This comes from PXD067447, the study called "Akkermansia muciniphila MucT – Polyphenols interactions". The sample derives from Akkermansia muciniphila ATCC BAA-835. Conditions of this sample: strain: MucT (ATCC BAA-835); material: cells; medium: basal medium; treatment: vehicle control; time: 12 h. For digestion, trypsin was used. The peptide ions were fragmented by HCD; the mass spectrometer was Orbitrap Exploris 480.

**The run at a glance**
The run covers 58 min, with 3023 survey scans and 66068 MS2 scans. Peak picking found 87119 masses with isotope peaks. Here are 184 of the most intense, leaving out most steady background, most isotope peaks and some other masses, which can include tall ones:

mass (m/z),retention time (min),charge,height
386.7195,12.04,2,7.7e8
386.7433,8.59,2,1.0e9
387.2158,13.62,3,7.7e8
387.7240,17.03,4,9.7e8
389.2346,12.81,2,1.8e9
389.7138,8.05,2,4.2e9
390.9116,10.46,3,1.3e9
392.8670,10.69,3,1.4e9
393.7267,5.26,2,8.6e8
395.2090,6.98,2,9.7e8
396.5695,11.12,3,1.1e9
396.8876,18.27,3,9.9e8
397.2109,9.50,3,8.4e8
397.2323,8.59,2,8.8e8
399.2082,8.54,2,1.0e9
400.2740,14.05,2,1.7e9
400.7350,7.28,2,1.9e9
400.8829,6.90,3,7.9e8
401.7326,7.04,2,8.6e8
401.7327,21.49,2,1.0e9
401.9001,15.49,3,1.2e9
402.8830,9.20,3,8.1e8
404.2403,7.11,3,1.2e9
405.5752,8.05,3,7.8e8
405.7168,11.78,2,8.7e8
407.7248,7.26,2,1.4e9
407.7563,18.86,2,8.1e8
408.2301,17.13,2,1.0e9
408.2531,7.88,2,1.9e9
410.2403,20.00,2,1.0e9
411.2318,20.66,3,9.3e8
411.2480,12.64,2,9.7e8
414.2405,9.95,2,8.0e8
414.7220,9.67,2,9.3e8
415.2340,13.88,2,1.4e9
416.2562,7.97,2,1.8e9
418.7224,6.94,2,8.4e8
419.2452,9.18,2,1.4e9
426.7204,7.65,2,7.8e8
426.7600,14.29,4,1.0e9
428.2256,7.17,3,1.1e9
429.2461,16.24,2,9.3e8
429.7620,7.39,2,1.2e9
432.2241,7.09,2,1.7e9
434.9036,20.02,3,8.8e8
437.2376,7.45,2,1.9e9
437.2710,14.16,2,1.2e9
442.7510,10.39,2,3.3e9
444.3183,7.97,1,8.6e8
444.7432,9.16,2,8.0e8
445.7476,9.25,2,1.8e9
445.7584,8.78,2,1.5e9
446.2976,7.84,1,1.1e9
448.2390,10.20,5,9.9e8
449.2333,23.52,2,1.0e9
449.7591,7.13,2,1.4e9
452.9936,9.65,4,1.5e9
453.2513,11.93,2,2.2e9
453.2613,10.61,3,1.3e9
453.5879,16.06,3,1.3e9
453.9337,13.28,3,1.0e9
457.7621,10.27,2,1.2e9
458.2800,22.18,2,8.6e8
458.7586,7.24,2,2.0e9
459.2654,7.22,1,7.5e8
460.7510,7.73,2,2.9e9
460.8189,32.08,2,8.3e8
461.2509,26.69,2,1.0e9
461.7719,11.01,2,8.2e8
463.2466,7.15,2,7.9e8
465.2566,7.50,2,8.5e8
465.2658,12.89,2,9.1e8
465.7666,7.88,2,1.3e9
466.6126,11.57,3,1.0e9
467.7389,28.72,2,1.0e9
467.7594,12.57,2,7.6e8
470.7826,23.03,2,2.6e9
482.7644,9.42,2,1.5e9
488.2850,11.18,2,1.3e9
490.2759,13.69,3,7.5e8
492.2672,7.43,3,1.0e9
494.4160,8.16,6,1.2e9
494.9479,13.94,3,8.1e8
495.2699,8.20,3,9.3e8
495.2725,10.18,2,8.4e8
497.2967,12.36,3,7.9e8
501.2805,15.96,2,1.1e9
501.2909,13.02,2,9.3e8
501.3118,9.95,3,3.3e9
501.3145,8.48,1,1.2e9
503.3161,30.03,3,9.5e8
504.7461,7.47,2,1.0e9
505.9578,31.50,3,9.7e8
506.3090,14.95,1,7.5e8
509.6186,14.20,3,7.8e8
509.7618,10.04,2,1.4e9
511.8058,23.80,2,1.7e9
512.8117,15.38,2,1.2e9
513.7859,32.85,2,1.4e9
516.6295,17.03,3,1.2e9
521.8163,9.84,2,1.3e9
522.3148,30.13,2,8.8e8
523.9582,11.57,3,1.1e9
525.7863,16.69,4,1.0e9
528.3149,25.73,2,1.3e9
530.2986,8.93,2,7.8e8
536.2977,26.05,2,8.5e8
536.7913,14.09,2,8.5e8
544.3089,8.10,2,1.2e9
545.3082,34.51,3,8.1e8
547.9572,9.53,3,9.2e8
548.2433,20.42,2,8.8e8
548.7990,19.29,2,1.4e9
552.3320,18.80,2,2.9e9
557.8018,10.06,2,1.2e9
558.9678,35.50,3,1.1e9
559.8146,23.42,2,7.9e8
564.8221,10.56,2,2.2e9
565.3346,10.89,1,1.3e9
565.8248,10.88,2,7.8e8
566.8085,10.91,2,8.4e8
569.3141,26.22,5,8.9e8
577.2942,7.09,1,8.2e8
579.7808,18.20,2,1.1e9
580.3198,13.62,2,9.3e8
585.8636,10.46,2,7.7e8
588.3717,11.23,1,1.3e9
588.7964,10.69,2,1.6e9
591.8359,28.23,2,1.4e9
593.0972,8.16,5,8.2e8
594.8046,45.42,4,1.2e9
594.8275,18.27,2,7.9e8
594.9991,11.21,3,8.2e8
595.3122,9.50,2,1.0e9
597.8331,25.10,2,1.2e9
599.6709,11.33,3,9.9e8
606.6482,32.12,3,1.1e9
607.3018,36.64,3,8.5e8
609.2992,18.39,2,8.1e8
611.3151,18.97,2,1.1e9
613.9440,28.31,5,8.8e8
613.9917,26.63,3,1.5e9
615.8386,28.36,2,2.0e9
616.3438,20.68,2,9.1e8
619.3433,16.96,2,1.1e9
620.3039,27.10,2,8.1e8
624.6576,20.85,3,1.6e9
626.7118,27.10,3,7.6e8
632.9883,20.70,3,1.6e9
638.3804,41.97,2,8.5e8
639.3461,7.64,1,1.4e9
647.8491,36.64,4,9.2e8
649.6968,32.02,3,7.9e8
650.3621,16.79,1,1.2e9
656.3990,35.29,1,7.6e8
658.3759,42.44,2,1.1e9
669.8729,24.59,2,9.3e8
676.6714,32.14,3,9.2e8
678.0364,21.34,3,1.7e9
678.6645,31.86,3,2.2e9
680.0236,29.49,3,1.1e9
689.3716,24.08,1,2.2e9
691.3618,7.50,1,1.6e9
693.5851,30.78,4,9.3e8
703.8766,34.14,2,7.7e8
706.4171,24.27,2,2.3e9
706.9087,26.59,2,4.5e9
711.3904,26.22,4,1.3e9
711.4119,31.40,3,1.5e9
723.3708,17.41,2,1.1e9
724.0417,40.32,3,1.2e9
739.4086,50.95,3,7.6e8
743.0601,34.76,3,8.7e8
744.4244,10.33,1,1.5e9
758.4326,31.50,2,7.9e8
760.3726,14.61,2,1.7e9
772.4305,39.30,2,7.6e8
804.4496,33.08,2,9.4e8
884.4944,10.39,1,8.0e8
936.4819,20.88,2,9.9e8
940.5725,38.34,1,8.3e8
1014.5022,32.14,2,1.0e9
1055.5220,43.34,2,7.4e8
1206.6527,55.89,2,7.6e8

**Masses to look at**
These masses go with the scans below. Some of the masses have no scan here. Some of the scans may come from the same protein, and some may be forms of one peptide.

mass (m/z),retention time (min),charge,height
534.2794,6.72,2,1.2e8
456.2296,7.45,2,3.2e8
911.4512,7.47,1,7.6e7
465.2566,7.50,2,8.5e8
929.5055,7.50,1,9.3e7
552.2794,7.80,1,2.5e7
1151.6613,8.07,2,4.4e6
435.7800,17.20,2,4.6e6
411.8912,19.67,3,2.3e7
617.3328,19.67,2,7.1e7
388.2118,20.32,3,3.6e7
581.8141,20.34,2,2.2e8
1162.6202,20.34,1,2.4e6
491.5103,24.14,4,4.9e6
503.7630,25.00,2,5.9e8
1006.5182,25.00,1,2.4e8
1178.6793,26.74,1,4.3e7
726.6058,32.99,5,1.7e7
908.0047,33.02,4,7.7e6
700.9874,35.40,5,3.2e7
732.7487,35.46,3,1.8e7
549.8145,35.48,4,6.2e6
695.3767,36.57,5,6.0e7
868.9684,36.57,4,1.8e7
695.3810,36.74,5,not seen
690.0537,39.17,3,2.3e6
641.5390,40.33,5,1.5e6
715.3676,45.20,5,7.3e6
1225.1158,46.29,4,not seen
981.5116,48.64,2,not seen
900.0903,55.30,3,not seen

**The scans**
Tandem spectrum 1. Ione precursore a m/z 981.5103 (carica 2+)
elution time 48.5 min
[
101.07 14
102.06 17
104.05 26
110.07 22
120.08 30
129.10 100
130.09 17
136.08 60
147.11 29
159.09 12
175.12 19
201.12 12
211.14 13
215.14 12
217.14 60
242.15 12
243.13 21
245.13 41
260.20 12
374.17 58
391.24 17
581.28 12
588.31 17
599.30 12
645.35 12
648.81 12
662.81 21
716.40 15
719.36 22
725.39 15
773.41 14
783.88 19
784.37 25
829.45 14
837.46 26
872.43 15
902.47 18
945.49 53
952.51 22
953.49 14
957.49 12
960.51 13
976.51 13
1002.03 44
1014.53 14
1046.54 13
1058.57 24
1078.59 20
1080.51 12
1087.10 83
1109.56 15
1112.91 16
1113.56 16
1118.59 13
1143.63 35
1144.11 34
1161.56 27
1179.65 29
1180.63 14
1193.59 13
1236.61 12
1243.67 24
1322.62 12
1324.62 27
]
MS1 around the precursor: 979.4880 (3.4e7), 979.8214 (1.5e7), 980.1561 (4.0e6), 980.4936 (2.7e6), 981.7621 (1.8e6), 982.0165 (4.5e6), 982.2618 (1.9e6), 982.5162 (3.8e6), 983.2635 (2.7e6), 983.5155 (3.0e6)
Possible sequences: no reliable match
A peptide near this m/z would explain some peaks: MLELTKSNEDYLEAIGLLSEKNGTAQVRDIAEMLK [z=4] - y1 147.11, b2 245.13, y2 260.20, b3 374.17, y3 391.24, b5 588.31, b6 716.40, b11 1324.62

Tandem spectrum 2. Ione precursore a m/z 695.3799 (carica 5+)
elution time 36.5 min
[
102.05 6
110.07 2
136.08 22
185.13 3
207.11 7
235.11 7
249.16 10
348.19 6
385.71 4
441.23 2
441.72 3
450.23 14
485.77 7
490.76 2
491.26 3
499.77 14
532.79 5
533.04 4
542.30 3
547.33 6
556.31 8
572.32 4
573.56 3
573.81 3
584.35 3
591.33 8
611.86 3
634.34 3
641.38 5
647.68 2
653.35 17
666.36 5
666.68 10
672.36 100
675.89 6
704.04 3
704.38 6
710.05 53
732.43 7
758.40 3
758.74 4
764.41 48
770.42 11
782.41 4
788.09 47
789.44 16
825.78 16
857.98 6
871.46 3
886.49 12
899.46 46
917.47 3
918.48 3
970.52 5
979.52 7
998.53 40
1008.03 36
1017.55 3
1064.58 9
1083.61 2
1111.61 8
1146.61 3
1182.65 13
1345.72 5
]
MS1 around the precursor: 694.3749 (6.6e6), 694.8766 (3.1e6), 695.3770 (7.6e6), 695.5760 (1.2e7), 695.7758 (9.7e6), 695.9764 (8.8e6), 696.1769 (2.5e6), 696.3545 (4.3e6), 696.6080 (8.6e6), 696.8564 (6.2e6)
Possible sequences: {"VRLTNGEEVIAYIGGEGHNLQEHSIVLVRGGR": 0.90}
Identified fragments:
immonium E: 102.05
immonium H: 110.07
immonium Y: 136.08
int IA: 185.13
int AY-CO: 207.11
int AY: 235.11
int IAY: 348.19
b7^2: 385.71
b8-H2O^2: 441.23
b8-NH3^2: 441.72
b8^2: 450.23
b9-H2O^2: 490.76
b9-NH3^2: 491.26
b9^2: 499.77
y10^2: 547.33
b10^2: 556.31
y15^3: 572.32
b5: 584.35
y16^3: 591.33
y11^2: 611.86
y17^3: 634.34
b6: 641.38
y18^3: 653.35
y19^3: 672.36
y12^2: 675.89
y20^3: 710.05
y13^2: 732.43
b14^2: 758.40
y21^3: 764.41
b7: 770.42
y22^3: 788.09
y14^2: 789.44
y23^3: 825.78
y15^2: 857.98
a8: 871.46
y16^2: 886.49
b8: 899.46
y18^2: 979.52
b9: 998.53
y19^2: 1008.03
y20^2: 1064.58
a10: 1083.61
b10: 1111.61
b11: 1182.65
b12: 1345.72

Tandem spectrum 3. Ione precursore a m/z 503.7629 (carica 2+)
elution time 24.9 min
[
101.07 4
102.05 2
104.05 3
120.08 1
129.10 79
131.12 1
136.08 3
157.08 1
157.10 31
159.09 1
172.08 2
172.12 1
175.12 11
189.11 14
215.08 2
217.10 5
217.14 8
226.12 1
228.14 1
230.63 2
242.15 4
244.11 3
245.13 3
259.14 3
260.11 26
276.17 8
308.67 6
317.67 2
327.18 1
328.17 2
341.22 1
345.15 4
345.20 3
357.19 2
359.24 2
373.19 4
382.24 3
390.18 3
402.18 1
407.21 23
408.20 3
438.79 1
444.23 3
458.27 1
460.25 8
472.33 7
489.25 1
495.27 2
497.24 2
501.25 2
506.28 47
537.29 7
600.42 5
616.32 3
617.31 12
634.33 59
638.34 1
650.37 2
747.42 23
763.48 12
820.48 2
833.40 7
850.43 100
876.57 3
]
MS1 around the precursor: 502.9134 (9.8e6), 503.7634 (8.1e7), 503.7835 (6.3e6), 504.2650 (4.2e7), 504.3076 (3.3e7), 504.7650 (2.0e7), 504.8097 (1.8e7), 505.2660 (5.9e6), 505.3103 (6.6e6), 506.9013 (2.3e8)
Possible sequences: {"GVCLQVMTR": 0.99}
Identified fragments:
immonium Q: 101.07
immonium M: 104.05
a2: 129.10
b2: 157.10
y1: 175.12
int CL-CO: 189.11
int CL: 217.10
int QV: 228.14
int LQ: 242.15
y4-NH3^2: 245.13
y2-NH3: 259.14
b3: 260.11
y2: 276.17
y5-H2O^2: 308.67
y5^2: 317.67
int LQV: 341.22
a4: 345.20
b4: 373.19
y3-NH3: 390.18
y3: 407.21
int VCLQ: 444.23
y4-NH3: 489.25
b5: 501.25
y4: 506.28
y5-H2O: 616.32
y5-NH3: 617.31
y5: 634.33
y6: 747.42
y7-NH3: 833.40
y7: 850.43
Another precursor seems to contribute: WGILPAGHR [z=2] - b2 244.11, b3 357.19, y5 537.29, y6 650.37, y8 820.48

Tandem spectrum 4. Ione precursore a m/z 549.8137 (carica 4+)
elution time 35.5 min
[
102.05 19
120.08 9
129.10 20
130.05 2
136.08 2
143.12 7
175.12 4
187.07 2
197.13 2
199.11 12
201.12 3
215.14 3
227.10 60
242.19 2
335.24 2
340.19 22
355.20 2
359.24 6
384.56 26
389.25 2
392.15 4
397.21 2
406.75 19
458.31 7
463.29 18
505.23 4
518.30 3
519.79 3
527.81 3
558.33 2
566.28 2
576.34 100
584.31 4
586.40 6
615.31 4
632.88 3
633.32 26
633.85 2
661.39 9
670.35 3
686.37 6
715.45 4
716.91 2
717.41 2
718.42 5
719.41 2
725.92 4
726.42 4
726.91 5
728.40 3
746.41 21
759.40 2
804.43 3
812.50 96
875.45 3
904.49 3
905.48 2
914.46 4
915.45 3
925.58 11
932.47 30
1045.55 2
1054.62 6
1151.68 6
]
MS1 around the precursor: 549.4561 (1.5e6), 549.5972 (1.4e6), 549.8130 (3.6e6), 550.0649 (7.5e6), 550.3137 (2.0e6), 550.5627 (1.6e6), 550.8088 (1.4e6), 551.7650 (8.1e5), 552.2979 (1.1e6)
Possible sequences: {"KIFEDLEGLPEIPEKVALR": 0.99}
Identified fragments:
immonium E: 102.05
immonium F: 120.08
y1: 175.12
int EG: 187.07
int PE-CO: 199.11
int PE: 227.10
b2: 242.19
int LPE: 340.19
int PEK: 355.20
y3: 359.24
y10^3: 384.56
b3: 389.25
int FED: 392.15
int EGLP: 397.21
y7^2: 406.75
y4: 458.31
y8^2: 463.29
int IFED: 505.23
b4: 518.30
y9^2: 527.81
int PEIPE: 566.28
y10^2: 576.34
y5: 586.40
b5-H2O: 615.31
y11^2: 632.88
b5: 633.32
y12^2: 661.39
y6: 715.45
y13-H2O^2: 716.91
y13-NH3^2: 717.41
a6: 718.42
y13^2: 725.92
y13^2+i: 726.42
y13^2+2i: 726.91
b6-H2O: 728.40
b6: 746.41
y7: 812.50
b7: 875.45
y16^2: 904.49
b8-H2O: 914.46
b8-NH3: 915.45
y8: 925.58
b8: 932.47
b9: 1045.55
y9: 1054.62
y10: 1151.68

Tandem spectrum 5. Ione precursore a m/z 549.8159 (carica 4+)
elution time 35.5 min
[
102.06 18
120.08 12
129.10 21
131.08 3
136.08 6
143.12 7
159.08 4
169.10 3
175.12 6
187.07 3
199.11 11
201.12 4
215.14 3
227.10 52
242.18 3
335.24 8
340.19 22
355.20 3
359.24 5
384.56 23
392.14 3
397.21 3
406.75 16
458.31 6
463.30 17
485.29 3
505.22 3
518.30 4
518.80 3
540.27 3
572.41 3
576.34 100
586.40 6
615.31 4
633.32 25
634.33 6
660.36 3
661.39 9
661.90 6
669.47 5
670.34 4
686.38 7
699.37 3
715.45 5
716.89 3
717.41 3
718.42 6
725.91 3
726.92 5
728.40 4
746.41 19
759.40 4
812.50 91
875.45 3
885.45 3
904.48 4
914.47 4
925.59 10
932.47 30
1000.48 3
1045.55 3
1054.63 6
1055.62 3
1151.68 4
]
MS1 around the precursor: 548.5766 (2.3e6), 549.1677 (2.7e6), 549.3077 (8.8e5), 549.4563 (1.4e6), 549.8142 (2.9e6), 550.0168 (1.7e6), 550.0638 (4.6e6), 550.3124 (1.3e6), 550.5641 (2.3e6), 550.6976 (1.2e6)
The same precursor as scan 4 and at about the same time. Shared peaks include scan 4's y7^2, y8, y8^2, y9, y10, y10^2, y10^3 and y13^2.
Possible sequences: {"KIFEDLEGLPEIPEKVALR": 0.99}
Identified fragments:
immonium E: 102.06
immonium F: 120.08
int EG-CO: 159.08
y1: 175.12
int EG: 187.07
int PE-CO: 199.11
int PE: 227.10
b2: 242.18
int LPE: 340.19
int PEK: 355.20
y3: 359.24
y10^3: 384.56
int FED: 392.14
int EGLP: 397.21
y7^2: 406.75
y4: 458.31
y8^2: 463.30
b4: 518.30
y10^2: 576.34
y5: 586.40
b5: 633.32
y6: 715.45
y13-NH3^2: 717.41
a6: 718.42
y13^2: 725.91
b6-H2O: 728.40
b6: 746.41
y7: 812.50
b7: 875.45
a8: 904.48
b8-H2O: 914.47
y8: 925.59
b8: 932.47
b9: 1045.55
y9: 1054.63
y10: 1151.68

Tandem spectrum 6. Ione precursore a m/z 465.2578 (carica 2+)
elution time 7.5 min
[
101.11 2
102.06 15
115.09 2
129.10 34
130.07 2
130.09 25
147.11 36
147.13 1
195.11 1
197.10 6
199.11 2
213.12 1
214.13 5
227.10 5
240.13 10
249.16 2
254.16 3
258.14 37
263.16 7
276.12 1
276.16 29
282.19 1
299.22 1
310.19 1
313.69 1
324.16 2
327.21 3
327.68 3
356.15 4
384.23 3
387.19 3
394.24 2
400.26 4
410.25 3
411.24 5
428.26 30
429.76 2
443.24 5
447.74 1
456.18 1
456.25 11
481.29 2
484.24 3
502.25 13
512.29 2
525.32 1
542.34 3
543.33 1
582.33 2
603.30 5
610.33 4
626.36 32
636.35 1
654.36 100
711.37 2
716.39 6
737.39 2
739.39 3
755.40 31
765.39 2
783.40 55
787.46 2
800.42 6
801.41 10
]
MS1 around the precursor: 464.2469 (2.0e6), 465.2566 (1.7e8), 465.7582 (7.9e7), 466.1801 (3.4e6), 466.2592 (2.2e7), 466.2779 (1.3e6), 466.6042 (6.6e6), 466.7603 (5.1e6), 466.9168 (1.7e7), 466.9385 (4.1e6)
Possible sequences: {"GRITPEEK": 0.99}
Identified fragments:
immonium K: 101.11
immonium E: 102.06
y1-H2O: 129.10
y1-NH3: 130.09
y1: 147.11
b2-NH3: 197.10
int TP: 199.11
b2: 214.13
int PE: 227.10
b5-H2O^2: 254.16
y2-H2O: 258.14
b5^2: 263.16
y2: 276.16
a3: 299.22
b3-NH3: 310.19
b3: 327.21
b6^2: 327.68
int PEE: 356.15
y3-H2O: 387.19
a4: 400.26
b4-H2O: 410.25
b4-NH3: 411.24
b4: 428.26
parent-H2O^2: 456.25
y4-H2O: 484.24
y4: 502.25
b5: 525.32
y5: 603.30
a6: 626.36
b6-H2O: 636.35
b6: 654.36
y6: 716.39
a7: 755.40
b7-H2O: 765.39
b7: 783.40

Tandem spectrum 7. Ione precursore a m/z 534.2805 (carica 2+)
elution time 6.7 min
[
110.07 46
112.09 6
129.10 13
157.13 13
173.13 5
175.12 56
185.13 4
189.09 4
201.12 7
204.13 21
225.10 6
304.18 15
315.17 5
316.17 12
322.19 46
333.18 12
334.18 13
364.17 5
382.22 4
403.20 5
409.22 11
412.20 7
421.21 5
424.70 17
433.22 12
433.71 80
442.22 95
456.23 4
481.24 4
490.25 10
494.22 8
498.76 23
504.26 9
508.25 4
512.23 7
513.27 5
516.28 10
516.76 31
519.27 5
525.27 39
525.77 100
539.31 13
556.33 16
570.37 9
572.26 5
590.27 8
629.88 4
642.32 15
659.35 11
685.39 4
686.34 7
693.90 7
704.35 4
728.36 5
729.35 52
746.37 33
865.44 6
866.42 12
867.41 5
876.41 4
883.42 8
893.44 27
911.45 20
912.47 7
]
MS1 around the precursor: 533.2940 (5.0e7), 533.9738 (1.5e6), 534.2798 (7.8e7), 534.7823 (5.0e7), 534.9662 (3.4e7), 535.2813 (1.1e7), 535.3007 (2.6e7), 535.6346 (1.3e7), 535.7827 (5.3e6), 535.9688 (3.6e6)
Possible sequences: {"ALHSCPQRR": 0.99}
Identified fragments:
immonium H: 110.07
immonium R-NH3: 112.09
a2: 157.13
y1: 175.12
b2: 185.13
int HS: 225.10
b3-H2O: 304.18
b3: 322.19
int PQR: 382.22
b4: 409.22
y7-H2O^2: 433.22
y7-NH3^2: 433.71
y7^2: 442.22
y8-NH3^2: 490.25
b5-H2O: 494.22
y8^2: 498.76
b5: 512.23
parent-H2O^2: 525.27
parent-NH3^2: 525.77
y4-NH3: 539.31
y4: 556.33
y5-NH3: 642.32
y5: 659.35
y6-H2O: 728.36
y6-NH3: 729.35
y6: 746.37
a8: 865.44
y7-NH3: 866.42
b8-NH3: 876.41
y7: 883.42
b8: 893.44

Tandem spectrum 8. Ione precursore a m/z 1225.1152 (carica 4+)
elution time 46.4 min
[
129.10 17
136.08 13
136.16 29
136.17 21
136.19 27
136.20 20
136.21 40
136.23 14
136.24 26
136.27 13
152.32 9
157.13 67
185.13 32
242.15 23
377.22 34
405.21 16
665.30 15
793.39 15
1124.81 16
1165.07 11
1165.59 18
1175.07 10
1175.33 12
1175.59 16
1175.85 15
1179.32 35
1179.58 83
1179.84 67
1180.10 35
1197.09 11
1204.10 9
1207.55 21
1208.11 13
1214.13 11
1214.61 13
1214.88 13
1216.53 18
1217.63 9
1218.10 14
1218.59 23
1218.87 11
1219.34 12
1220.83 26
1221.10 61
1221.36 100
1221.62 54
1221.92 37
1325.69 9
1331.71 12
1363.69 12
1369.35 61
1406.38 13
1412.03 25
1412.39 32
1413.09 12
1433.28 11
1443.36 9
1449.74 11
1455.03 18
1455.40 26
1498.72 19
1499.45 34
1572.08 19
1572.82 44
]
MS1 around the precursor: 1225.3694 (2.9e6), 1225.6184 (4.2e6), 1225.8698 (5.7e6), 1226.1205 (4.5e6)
Possible sequences: no confident match

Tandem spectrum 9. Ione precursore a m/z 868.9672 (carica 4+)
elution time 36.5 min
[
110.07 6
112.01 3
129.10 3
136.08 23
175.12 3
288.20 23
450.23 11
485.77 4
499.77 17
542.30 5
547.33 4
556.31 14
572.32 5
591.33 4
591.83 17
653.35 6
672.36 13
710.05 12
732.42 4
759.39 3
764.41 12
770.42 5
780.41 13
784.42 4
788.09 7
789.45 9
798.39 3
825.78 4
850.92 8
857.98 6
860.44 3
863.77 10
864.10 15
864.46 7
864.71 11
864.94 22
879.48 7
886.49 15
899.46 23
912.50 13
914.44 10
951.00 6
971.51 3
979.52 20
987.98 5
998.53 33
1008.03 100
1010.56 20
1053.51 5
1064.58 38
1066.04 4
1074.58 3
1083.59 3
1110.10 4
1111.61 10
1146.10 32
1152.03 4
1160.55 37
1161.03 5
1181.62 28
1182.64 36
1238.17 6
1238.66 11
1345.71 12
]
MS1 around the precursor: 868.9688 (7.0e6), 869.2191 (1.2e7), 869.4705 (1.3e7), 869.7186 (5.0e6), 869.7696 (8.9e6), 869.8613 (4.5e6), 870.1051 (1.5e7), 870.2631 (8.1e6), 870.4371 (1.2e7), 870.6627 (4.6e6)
Same neutral mass as scan 2, in a different charge state and at about the same time. Recurring here: that scan's y18^3, y19^2, y19^3, y20^2, y20^3, y21^3, y22^3 and y23^3.
Possible sequences: {"VRLTNGEEVIAYIGGEGHNLQEHSIVLVRGGR": 0.90}
Identified fragments:
immonium H: 110.07
immonium Y: 136.08
y1: 175.12
b8^2: 450.23
b9^2: 499.77
y10^2: 547.33
b10^2: 556.31
y15^3: 572.32
y16^3: 591.33
b11^2: 591.83
y18^3: 653.35
y19^3: 672.36
y20^3: 710.05
y13^2: 732.42
y21^3: 764.41
b7: 770.42
y22^3: 788.09
y14^2: 789.45
y23^3: 825.78
y15^2: 857.98
parent-H2O^4: 864.46
parent-NH3^4: 864.71
y16^2: 886.49
b8: 899.46
y17^2: 951.00
y18^2: 979.52
b9: 998.53
y19^2: 1008.03
y20^2: 1064.58
b10: 1111.61
y21^2: 1146.10
y22^2: 1181.62
b11: 1182.64
y23^2: 1238.17
y23^2+i: 1238.66
b12: 1345.71

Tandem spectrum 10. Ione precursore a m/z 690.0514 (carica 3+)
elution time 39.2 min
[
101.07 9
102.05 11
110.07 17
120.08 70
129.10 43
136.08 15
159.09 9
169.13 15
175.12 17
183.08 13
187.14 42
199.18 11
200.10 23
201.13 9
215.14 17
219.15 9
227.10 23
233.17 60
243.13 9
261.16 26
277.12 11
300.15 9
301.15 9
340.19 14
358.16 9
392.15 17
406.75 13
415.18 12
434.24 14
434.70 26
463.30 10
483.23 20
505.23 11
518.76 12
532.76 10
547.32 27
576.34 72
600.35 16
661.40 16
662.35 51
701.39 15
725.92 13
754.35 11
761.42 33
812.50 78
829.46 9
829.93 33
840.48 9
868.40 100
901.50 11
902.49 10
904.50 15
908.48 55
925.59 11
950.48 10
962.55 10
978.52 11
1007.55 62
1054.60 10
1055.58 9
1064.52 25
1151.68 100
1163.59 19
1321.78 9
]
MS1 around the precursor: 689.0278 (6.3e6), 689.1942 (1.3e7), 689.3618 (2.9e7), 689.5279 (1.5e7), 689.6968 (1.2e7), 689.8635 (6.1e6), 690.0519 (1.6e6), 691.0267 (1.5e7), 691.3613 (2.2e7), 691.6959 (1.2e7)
Relative to scan 4, the neutral mass is about 128.09 Da lighter. Shared peaks include scan 4's y7^2, y8, y8^2, y10, y10^2, y12^2, y13^2 and y16^2. Shifted by that mass: that scan's b3 to 261.16 (b2 here), b5 to 505.23 (b4 here).
Possible sequences: {"IFEDLEGLPEIPEKVALR": 0.90}
Identified fragments:
immonium E: 102.05
immonium F: 120.08
y1: 175.12
a2: 233.17
b2: 261.16
int LEG: 300.15
int EDL: 358.16
int FED: 392.15
y7^2: 406.75
int DLEG: 415.18
y8^2: 463.30
b4: 505.23
y10^2: 576.34
y12^2: 661.40
y13^2: 725.92
y7: 812.50
y16^2: 904.50
y8: 925.59
y10: 1151.68
y12: 1321.78
Another precursor seems to contribute: DIHPQYNPVVFVDITTGR [z=3] - y4 434.24, y5 547.32, y6 662.35, b6 754.35, y7 761.42, b7 868.40, y8 908.48, y9 1007.55, b9 1064.52, b10 1163.59

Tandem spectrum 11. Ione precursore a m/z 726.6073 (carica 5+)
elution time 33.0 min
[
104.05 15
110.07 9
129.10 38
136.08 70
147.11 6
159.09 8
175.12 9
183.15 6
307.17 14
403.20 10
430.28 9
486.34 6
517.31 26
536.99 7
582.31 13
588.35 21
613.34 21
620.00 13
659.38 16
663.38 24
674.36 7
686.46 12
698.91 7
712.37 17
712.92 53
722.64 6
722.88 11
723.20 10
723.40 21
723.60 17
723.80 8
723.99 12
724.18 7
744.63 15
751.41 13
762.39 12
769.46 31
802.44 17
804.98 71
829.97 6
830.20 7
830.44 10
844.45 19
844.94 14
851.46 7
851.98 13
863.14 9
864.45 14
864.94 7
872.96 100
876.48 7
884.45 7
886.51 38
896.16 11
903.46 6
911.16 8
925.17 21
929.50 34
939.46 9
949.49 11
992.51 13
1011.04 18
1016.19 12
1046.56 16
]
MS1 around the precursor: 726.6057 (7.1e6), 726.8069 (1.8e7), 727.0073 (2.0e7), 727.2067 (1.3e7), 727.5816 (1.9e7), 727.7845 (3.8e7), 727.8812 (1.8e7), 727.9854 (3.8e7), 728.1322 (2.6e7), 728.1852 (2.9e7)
Possible sequences: {"KVAKVRLTNGEEVIAYIGGEGHNLQEHSIVLVR": 0.90}
Identified fragments:
immonium H: 110.07
immonium Y: 136.08
y1: 175.12
y4: 486.34
b15^3: 536.99
y16^3: 582.31
y10-H2O^2: 588.35
y17^3: 620.00
b12^2: 663.38
y18^3: 674.36
y6: 686.46
b13^2: 712.92
parent-NH3^5: 723.20
parent-NH3^5+i: 723.40
parent-NH3^5+2i: 723.60
parent-NH3^5+3i: 723.80
y13^2: 751.41
b14^2: 769.46
b15^2: 804.98
y15^2: 844.45
y16-NH3^2: 864.45
y16^2: 872.96
b16^2: 886.51
y17^2: 929.50
y18^2: 1011.04
y19^2: 1046.56

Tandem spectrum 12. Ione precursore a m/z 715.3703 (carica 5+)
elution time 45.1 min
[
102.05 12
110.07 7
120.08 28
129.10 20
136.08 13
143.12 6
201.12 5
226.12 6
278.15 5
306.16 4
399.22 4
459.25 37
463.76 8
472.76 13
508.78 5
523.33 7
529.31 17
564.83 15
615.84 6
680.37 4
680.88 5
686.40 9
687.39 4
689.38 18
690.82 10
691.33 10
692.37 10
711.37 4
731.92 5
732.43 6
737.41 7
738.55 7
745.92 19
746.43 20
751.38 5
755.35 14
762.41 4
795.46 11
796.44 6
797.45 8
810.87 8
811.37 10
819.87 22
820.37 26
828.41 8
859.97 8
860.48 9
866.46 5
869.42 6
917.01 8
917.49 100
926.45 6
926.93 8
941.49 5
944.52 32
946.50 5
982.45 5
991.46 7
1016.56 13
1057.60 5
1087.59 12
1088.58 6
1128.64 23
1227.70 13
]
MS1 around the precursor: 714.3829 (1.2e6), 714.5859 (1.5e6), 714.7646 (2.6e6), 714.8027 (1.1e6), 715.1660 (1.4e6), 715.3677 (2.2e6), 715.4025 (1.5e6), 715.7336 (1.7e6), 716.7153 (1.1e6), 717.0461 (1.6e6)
Possible sequences: unidentified
A peptide near this m/z would explain some peaks: TRLPLDTFIAVPQEAFGLR [z=3] - b7 797.45, y8 917.49, b8 944.52, y9 1016.56, b9 1057.60, y10 1087.59, b10 1128.64, b11 1227.70

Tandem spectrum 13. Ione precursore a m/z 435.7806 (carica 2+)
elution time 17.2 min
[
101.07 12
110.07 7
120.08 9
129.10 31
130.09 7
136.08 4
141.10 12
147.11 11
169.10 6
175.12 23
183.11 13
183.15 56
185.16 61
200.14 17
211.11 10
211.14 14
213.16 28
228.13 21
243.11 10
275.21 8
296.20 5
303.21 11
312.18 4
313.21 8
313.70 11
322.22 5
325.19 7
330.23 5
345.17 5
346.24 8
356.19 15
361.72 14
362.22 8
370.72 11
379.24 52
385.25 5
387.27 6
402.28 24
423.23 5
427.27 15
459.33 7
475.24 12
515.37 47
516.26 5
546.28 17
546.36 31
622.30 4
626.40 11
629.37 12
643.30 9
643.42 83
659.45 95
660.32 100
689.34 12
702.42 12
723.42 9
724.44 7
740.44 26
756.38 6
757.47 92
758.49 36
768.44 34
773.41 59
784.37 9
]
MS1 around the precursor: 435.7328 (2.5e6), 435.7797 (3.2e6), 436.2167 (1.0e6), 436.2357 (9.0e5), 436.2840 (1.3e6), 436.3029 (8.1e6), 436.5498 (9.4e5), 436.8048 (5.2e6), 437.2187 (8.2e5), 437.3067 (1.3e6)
Possible sequences: {"INQLVRK": 0.99}
Identified fragments:
immonium Q: 101.07
y1-H2O: 129.10
y1-NH3: 130.09
y1: 147.11
a2: 200.14
b2-NH3: 211.11
b2: 228.13
y2: 303.21
y5-NH3^2: 313.70
y5^2: 322.22
b3: 356.19
y6-NH3^2: 370.72
y6^2: 379.24
y3: 402.28
y4: 515.37
y5-NH3: 626.40
y5: 643.42
b6: 724.44
y6-NH3: 740.44
y6: 757.47

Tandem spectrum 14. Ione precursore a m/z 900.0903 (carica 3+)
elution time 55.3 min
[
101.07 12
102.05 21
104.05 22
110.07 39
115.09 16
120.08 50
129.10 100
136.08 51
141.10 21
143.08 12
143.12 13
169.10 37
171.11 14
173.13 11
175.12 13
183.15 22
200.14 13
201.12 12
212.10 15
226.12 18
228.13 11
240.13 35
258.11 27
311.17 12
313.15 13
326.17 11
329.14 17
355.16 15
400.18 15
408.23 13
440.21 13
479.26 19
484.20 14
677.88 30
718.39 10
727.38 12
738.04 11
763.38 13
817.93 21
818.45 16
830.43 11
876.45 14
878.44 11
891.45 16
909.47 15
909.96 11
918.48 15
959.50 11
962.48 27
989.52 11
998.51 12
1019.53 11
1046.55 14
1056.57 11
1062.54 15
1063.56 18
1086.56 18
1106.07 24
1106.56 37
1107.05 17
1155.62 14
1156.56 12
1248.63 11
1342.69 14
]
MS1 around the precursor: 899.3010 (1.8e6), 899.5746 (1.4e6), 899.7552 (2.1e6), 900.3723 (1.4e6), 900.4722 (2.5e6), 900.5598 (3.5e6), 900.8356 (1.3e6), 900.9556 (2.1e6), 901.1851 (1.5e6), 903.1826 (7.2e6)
Possible sequences: unassigned

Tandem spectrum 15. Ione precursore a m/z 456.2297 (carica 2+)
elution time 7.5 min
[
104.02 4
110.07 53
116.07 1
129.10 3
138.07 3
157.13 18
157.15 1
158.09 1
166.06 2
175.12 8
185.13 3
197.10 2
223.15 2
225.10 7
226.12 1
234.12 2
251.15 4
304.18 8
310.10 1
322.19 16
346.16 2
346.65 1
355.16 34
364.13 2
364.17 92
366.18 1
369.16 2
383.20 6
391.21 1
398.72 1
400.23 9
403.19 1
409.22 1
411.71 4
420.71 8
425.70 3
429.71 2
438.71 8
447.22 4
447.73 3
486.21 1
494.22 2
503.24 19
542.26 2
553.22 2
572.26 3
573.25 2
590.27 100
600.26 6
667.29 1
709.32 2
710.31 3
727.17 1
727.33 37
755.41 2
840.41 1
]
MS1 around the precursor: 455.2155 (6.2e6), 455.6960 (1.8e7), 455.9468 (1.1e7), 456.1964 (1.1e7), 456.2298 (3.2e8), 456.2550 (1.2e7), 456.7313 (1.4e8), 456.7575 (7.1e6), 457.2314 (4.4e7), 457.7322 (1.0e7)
Relative to scan 7, the neutral mass is about 156.10 Da lighter. The peaks in common include that scan's b2, b3, b4 and y1. Shifted by that mass, divided by the ion's charge: that scan's y4 to 400.23 (y3 here), y5 to 503.24 (y4 here), y6 to 590.27 (y5 here), y7 to 727.33 (y6 here), y7^2 to 364.17 (y6^2 here).
Possible sequences: {"ALHSCPQR": 0.99}
Identified fragments:
immonium H: 110.07
a2: 157.13
y1-NH3: 158.09
y1: 175.12
b2: 185.13
int HS-CO: 197.10
int LH-CO: 223.15
int HS: 225.10
int PQ: 226.12
int LH: 251.15
b3-H2O: 304.18
b3: 322.19
y6-H2O^2: 355.16
y6^2: 364.17
y3-NH3: 383.20
b4-H2O: 391.21
y3: 400.23
b4: 409.22
y7-H2O^2: 411.71
y7^2: 420.71
parent-H2O^2: 447.22
y4-NH3: 486.21
b5-H2O: 494.22
y4: 503.24
y5-H2O: 572.26
y5-NH3: 573.25
y5: 590.27
y6-H2O: 709.32
y6-NH3: 710.31
y6: 727.33
y7: 840.41

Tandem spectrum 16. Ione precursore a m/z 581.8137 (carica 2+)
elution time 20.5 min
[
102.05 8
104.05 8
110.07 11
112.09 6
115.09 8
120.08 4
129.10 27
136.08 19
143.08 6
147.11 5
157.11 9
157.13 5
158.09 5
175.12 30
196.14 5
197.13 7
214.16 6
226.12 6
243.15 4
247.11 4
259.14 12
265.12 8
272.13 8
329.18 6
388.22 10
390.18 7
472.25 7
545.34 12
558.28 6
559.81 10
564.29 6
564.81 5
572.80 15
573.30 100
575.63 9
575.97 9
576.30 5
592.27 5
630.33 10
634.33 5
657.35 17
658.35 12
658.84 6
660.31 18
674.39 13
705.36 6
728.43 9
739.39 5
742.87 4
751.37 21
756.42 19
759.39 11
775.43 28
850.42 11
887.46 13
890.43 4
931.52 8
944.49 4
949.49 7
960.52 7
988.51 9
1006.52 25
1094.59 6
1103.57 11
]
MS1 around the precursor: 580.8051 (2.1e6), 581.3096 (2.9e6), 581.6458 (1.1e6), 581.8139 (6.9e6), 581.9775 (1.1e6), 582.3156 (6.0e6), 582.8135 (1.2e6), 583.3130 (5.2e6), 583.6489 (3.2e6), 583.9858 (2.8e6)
Compared with scan 3, this peptide measures about 156.10 Da heavier. Shared peaks include scan 3's y1, y5 and y7. Shifted by that mass: scan 3's b5 to 657.35 (b6 here).
Possible sequences: {"RGVCLQVMTR": 0.99}
Identified fragments:
immonium M: 104.05
immonium R-NH3: 112.09
y1-H2O: 157.11
y1-NH3: 158.09
y1: 175.12
y2-NH3: 259.14
b6^2: 329.18
y3-NH3: 390.18
parent-H2O^2: 572.80
parent-NH3^2: 573.30
y5: 634.33
b6: 657.35
a7: 728.43
b7-NH3: 739.39
b7: 756.42
y7: 850.42
b8: 887.46
y8: 949.49
b9: 988.51
y9: 1006.52

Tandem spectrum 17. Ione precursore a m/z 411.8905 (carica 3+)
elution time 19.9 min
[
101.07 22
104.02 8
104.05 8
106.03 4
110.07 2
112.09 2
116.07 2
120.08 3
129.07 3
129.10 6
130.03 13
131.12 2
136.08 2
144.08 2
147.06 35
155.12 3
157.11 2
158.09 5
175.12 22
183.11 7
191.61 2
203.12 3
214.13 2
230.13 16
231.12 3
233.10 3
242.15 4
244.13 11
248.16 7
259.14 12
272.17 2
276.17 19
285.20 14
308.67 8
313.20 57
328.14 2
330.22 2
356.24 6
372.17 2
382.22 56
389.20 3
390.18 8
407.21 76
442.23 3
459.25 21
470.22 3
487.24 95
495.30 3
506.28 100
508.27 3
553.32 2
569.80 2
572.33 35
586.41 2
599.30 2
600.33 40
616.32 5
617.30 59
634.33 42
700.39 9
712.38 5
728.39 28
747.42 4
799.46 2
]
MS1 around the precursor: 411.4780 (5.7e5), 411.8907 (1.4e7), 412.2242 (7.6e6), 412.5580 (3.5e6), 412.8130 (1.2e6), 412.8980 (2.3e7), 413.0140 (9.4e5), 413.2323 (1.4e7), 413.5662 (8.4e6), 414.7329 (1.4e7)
Relative to scan 16, the neutral mass is about 71.04 Da heavier. Recurring here: that scan's y1 and y5. Shifted by that mass: scan 16's b6 to 728.39.
Possible sequences: {"RGVC[Propionamide]LQVMTR": 0.90}
Identified fragments:
immonium Q: 101.07
immonium M: 104.05
immonium R-NH3: 112.09
y1-H2O: 157.11
y1-NH3: 158.09
y1: 175.12
int VM-CO: 203.12
b2: 214.13
int VM: 231.12
int MT: 233.10
int LQ: 242.15
b4^2: 244.13
y2-NH3: 259.14
y2: 276.17
a3: 285.20
y5-H2O^2: 308.67
b3: 313.20
y3-H2O: 389.20
y3-NH3: 390.18
y3: 407.21
a4: 459.25
b4-NH3: 470.22
b4: 487.24
y4: 506.28
a5: 572.33
b5: 600.33
y5-H2O: 616.32
y5-NH3: 617.30
y5: 634.33
a6: 700.39
b6: 728.39
y6: 747.42

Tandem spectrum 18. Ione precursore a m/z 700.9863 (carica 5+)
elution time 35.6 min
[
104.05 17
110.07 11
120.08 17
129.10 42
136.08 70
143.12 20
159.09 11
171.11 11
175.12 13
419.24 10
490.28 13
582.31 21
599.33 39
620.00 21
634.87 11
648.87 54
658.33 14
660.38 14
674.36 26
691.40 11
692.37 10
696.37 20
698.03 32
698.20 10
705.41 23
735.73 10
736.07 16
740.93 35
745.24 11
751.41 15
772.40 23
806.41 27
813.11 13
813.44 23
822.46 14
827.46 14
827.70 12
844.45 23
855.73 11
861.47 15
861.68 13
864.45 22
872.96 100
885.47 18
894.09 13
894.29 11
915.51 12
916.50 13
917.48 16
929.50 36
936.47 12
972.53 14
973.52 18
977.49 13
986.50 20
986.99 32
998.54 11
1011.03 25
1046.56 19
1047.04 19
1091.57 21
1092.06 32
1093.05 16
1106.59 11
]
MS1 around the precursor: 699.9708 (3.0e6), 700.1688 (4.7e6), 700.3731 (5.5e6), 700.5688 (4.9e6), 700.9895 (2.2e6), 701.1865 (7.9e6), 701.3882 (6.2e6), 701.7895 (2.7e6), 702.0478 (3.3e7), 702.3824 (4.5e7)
Compared with scan 11, this peptide measures about 128.11 Da lighter. Recurring here: that scan's y15^2, y16^2, y16^3, y17^2, y17^3, y18^2, y18^3 and y19^2. Shifted by that mass, divided by the ion's charge: scan 11's b12^2 to 599.33 (b11^2 here), b13^2 to 648.87 (b12^2 here), b14^2 to 705.41 (b13^2 here), b15^2 to 740.93 (b14^2 here), b16^2 to 822.46 (b15^2 here).
Possible sequences: {"VAKVRLTNGEEVIAYIGGEGHNLQEHSIVLVR": 0.90}
Identified fragments:
immonium H: 110.07
immonium Y: 136.08
a2: 143.12
b2: 171.11
y1: 175.12
y16^3: 582.31
b11^2: 599.33
y17^3: 620.00
b12^2: 648.87
y18^3: 674.36
y19^3: 698.03
b13^2: 705.41
y20^3: 735.73
y20^3+i: 736.07
b14^2: 740.93
y13^2: 751.41
b15-H2O^2: 813.44
b15^2: 822.46
y15^2: 844.45
y16-NH3^2: 864.45
y16^2: 872.96
y17^2: 929.50
y18^2: 1011.03
y19^2: 1046.56
Another precursor seems to contribute: VFVHTNKNFRLPEDGDTPIIMVGPGTGIAPFR [z=5] - y3 419.24, y4 490.28, y6 660.38, y10 972.53

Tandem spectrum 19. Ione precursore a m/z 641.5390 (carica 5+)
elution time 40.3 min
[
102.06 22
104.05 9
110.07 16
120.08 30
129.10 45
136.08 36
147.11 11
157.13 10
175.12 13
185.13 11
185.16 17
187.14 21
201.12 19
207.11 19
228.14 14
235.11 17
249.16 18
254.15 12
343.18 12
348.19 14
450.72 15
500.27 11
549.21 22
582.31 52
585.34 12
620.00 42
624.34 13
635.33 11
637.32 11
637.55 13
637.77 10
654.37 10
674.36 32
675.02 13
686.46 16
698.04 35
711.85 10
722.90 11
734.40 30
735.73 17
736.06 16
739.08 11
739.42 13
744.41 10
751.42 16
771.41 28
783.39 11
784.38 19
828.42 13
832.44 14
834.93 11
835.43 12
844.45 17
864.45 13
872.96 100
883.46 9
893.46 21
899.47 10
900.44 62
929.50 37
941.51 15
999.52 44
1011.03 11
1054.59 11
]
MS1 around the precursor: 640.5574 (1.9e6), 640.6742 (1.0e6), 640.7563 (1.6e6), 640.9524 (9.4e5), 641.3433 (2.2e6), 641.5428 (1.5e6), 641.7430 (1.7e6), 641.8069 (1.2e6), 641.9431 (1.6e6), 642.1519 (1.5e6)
Against scan 18, this peptide measures about 297.24 Da lighter. The peaks in common include that scan's y16^2, y16^3, y17^2, y17^3, y18^2, y18^3, y19^3 and y20^3. Shifted by that mass, divided by the ion's charge: scan 18's b11^2 to 450.72 (b8^2 here).
Possible sequences: {"VRLTN[Deamidated]GEEVIAYIGGEGHNLQEHSIVLVR": 0.85}
Identified fragments:
immonium E: 102.06
immonium H: 110.07
b2-NH3^2: 120.08
immonium Y: 136.08
int IA-CO: 157.13
y1: 175.12
int IA: 185.13
int SI: 201.12
int AY-CO: 207.11
int NL: 228.14
int AY: 235.11
int IAY: 348.19
b8^2: 450.72
b9^2: 500.27
y16^3: 582.31
b5: 585.34
y17^3: 620.00
b6-H2O: 624.34
y11^2: 654.37
y18^3: 674.36
y6: 686.46
y19^3: 698.04
y12^2: 722.90
y20^3: 735.73
y13^2: 751.42
b7: 771.41
y15^2: 844.45
y16-NH3^2: 864.45
y16^2: 872.96
b8: 900.44
y17^2: 929.50
b9: 999.52
y18^2: 1011.03

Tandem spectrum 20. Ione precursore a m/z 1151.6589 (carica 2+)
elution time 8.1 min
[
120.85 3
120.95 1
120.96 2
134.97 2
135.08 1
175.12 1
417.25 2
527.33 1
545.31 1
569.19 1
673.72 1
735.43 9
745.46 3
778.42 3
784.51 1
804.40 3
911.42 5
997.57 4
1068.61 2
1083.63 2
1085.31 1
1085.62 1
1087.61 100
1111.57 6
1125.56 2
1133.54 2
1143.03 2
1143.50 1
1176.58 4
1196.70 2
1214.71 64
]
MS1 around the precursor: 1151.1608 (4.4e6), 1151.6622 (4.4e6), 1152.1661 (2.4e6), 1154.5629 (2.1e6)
Possible sequences: no peptide assigned

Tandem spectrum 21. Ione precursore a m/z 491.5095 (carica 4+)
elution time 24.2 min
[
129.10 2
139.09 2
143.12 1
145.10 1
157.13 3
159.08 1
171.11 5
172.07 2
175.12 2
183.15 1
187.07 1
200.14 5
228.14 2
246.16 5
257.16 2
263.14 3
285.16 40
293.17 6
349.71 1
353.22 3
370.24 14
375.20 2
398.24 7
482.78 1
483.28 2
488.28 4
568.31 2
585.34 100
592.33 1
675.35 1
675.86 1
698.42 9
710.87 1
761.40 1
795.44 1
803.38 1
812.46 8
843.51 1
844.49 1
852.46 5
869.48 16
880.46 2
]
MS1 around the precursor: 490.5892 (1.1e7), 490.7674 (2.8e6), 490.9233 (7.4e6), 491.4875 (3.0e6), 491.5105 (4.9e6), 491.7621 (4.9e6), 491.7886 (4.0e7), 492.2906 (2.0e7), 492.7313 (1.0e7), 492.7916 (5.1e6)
Possible sequences: {"ALDAATAALDNKFAEDKAK": 0.60}
Identified fragments:
y1-H2O: 129.10
a2: 157.13
y2-H2O: 200.14
y12^2: 675.35
y13^2: 710.87
y14^2: 761.40
Another precursor seems to contribute: LGNLPLEAR [z=2] - b2 171.11, y1 175.12, y2 246.16, b3 285.16, y3 375.20, b4 398.24, y4 488.28, y5 585.34, y6 698.42, y7 812.46, y8 869.48

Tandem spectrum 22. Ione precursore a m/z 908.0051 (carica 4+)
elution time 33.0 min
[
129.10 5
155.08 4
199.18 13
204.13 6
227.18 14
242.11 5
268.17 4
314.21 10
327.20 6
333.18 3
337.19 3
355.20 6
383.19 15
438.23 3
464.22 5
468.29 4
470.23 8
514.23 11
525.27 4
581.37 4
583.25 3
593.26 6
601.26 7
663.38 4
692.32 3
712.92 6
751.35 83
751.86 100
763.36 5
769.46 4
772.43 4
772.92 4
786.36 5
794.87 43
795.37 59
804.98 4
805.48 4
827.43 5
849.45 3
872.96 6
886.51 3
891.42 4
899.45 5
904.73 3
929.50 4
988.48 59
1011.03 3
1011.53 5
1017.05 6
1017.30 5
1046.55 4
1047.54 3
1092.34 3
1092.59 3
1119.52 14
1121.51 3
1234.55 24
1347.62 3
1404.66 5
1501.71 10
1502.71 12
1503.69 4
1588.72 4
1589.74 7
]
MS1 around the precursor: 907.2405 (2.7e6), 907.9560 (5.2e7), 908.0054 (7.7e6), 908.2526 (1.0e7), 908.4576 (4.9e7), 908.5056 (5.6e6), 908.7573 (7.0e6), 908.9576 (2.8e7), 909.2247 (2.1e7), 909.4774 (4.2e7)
Same neutral mass as scan 11, at another charge and at about the same time. Recurring here: that scan's b13^2, b14^2, b15^2, b16^2, y16^2, y17^2, y18^2 and y19^2.
Possible sequences: {"KVAKVRLTNGEEVIAYIGGEGHNLQEHSIVLVR": 0.60}
Identified fragments:
b12^2: 663.38
b13^2: 712.92
b14^2: 769.46
b15^2: 804.98
b15^2+i: 805.48
y16^2: 872.96
b16^2: 886.51
y17^2: 929.50
y18^2: 1011.03
y18^2+i: 1011.53
y19^2: 1046.55
Another precursor seems to contribute: IISPGIDMPGAAVEMEGK [z=2] - y2 204.13, b2 227.18, b3 314.21, y3 333.18, y4 464.22, b6 581.37, y5 593.26, y6 692.32, y7 763.36, b8 827.43, y9 891.42, y10 988.48, y11 1119.52, y12 1234.55, y14 1404.66, y15 1501.71

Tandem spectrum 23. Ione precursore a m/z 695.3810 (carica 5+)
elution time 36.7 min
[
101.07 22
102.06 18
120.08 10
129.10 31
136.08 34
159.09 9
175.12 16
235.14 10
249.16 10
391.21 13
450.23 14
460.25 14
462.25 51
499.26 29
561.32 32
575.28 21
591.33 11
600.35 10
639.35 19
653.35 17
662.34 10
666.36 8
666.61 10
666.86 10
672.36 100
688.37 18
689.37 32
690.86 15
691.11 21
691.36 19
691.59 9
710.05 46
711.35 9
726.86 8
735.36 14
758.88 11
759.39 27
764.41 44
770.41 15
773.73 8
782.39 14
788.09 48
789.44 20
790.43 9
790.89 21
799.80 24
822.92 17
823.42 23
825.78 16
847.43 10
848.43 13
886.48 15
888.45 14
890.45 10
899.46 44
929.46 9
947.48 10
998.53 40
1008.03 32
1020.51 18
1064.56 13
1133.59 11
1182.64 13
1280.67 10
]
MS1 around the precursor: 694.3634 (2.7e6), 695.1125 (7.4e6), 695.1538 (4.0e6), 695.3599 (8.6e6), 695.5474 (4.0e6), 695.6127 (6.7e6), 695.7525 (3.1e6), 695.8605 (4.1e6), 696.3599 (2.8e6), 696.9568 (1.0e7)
The same precursor as scan 2 and at about the same time. The peaks in common include scan 2's y16^3, y18^3, y19^2, y19^3, y20^3, y21^3, y22^3 and y23^3.
Possible sequences: {"VRLTNGEEVIAYIGGEGHNLQEHSIVLVRGGR": 0.90}
Identified fragments:
immonium Q: 101.07
immonium E: 102.06
b2-NH3^2: 120.08
immonium Y: 136.08
y1: 175.12
b8^2: 450.23
y16^3: 591.33
y18^3: 653.35
y19^3: 672.36
y20^3: 710.05
y21^3: 764.41
b7: 770.41
y22^3: 788.09
y14^2: 789.44
y23^3: 825.78
y16^2: 886.48
b8: 899.46
b9: 998.53
y19^2: 1008.03
b11: 1182.64
Another precursor seems to contribute: DYQRTALTAIKEGKWQEALDAVDR [z=4] - y4 460.25, y5 575.28, y6 688.37, b7 848.43, y8 888.45, b9 1020.51, b10 1133.59

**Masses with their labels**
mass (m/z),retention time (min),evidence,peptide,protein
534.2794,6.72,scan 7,ALHSCPQRR,rpsL
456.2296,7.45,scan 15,ALHSCPQR,rpsL
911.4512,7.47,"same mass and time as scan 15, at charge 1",ALHSCPQR,rpsL
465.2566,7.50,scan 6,GRITPEEK,rpsL
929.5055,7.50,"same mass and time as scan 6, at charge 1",GRITPEEK,rpsL
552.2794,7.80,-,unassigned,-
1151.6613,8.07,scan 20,unassigned,-
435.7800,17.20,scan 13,INQLVRK,rpsL
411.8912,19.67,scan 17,RGVC[Propionamide]LQVMTR,rpsL
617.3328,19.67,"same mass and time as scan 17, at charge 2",RGVC[Propionamide]LQVMTR,rpsL
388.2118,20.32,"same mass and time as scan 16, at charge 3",RGVCLQVMTR,rpsL
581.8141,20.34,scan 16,RGVCLQVMTR,rpsL
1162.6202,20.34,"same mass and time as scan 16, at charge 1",RGVCLQVMTR,rpsL
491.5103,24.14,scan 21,ALDAATAALDNKFAEDKAK (uncertain),"Secreted protein (B2UMM9), if the peptide is right"
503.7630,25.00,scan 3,GVCLQVMTR,rpsL
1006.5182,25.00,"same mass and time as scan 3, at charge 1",GVCLQVMTR,rpsL
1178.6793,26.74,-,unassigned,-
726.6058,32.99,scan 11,KVAKVRLTNGEEVIAYIGGEGHNLQEHSIVLVR,rpsL
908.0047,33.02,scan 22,KVAKVRLTNGEEVIAYIGGEGHNLQEHSIVLVR (uncertain),"rpsL, if the peptide is right"
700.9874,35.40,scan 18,VAKVRLTNGEEVIAYIGGEGHNLQEHSIVLVR,rpsL
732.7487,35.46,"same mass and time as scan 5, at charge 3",KIFEDLEGLPEIPEKVALR,Secreted protein (B2UMM9)
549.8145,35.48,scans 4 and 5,KIFEDLEGLPEIPEKVALR,Secreted protein (B2UMM9)
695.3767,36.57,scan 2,VRLTNGEEVIAYIGGEGHNLQEHSIVLVRGGR,rpsL
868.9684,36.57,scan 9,VRLTNGEEVIAYIGGEGHNLQEHSIVLVRGGR,rpsL
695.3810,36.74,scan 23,VRLTNGEEVIAYIGGEGHNLQEHSIVLVRGGR,rpsL
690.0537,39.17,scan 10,IFEDLEGLPEIPEKVALR,Secreted protein (B2UMM9)
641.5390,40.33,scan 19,VRLTN[Deamidated]GEEVIAYIGGEGHNLQEHSIVLVR,rpsL
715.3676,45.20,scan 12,unassigned,-
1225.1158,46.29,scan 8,unassigned,-
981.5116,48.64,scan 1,unassigned,-
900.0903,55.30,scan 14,unassigned,-

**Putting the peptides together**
- Scans 2, 3, 6, 7, 9, 11, 13, 15, 16, 17, 18, 19 and 23: 10 peptides of Small ribosomal subunit protein uS12 (rpsL, B2UMU4). These scans cover residues 4-18, 23-40 and 51-86 of its 127 residues. Scan 22 may belong here too.
- Scans 4, 5 and 10: 2 peptides of Secreted protein (Amuc_1767, B2UMM9). These scans cover residues 75-93 of its 296 residues. Scan 21 may belong here too.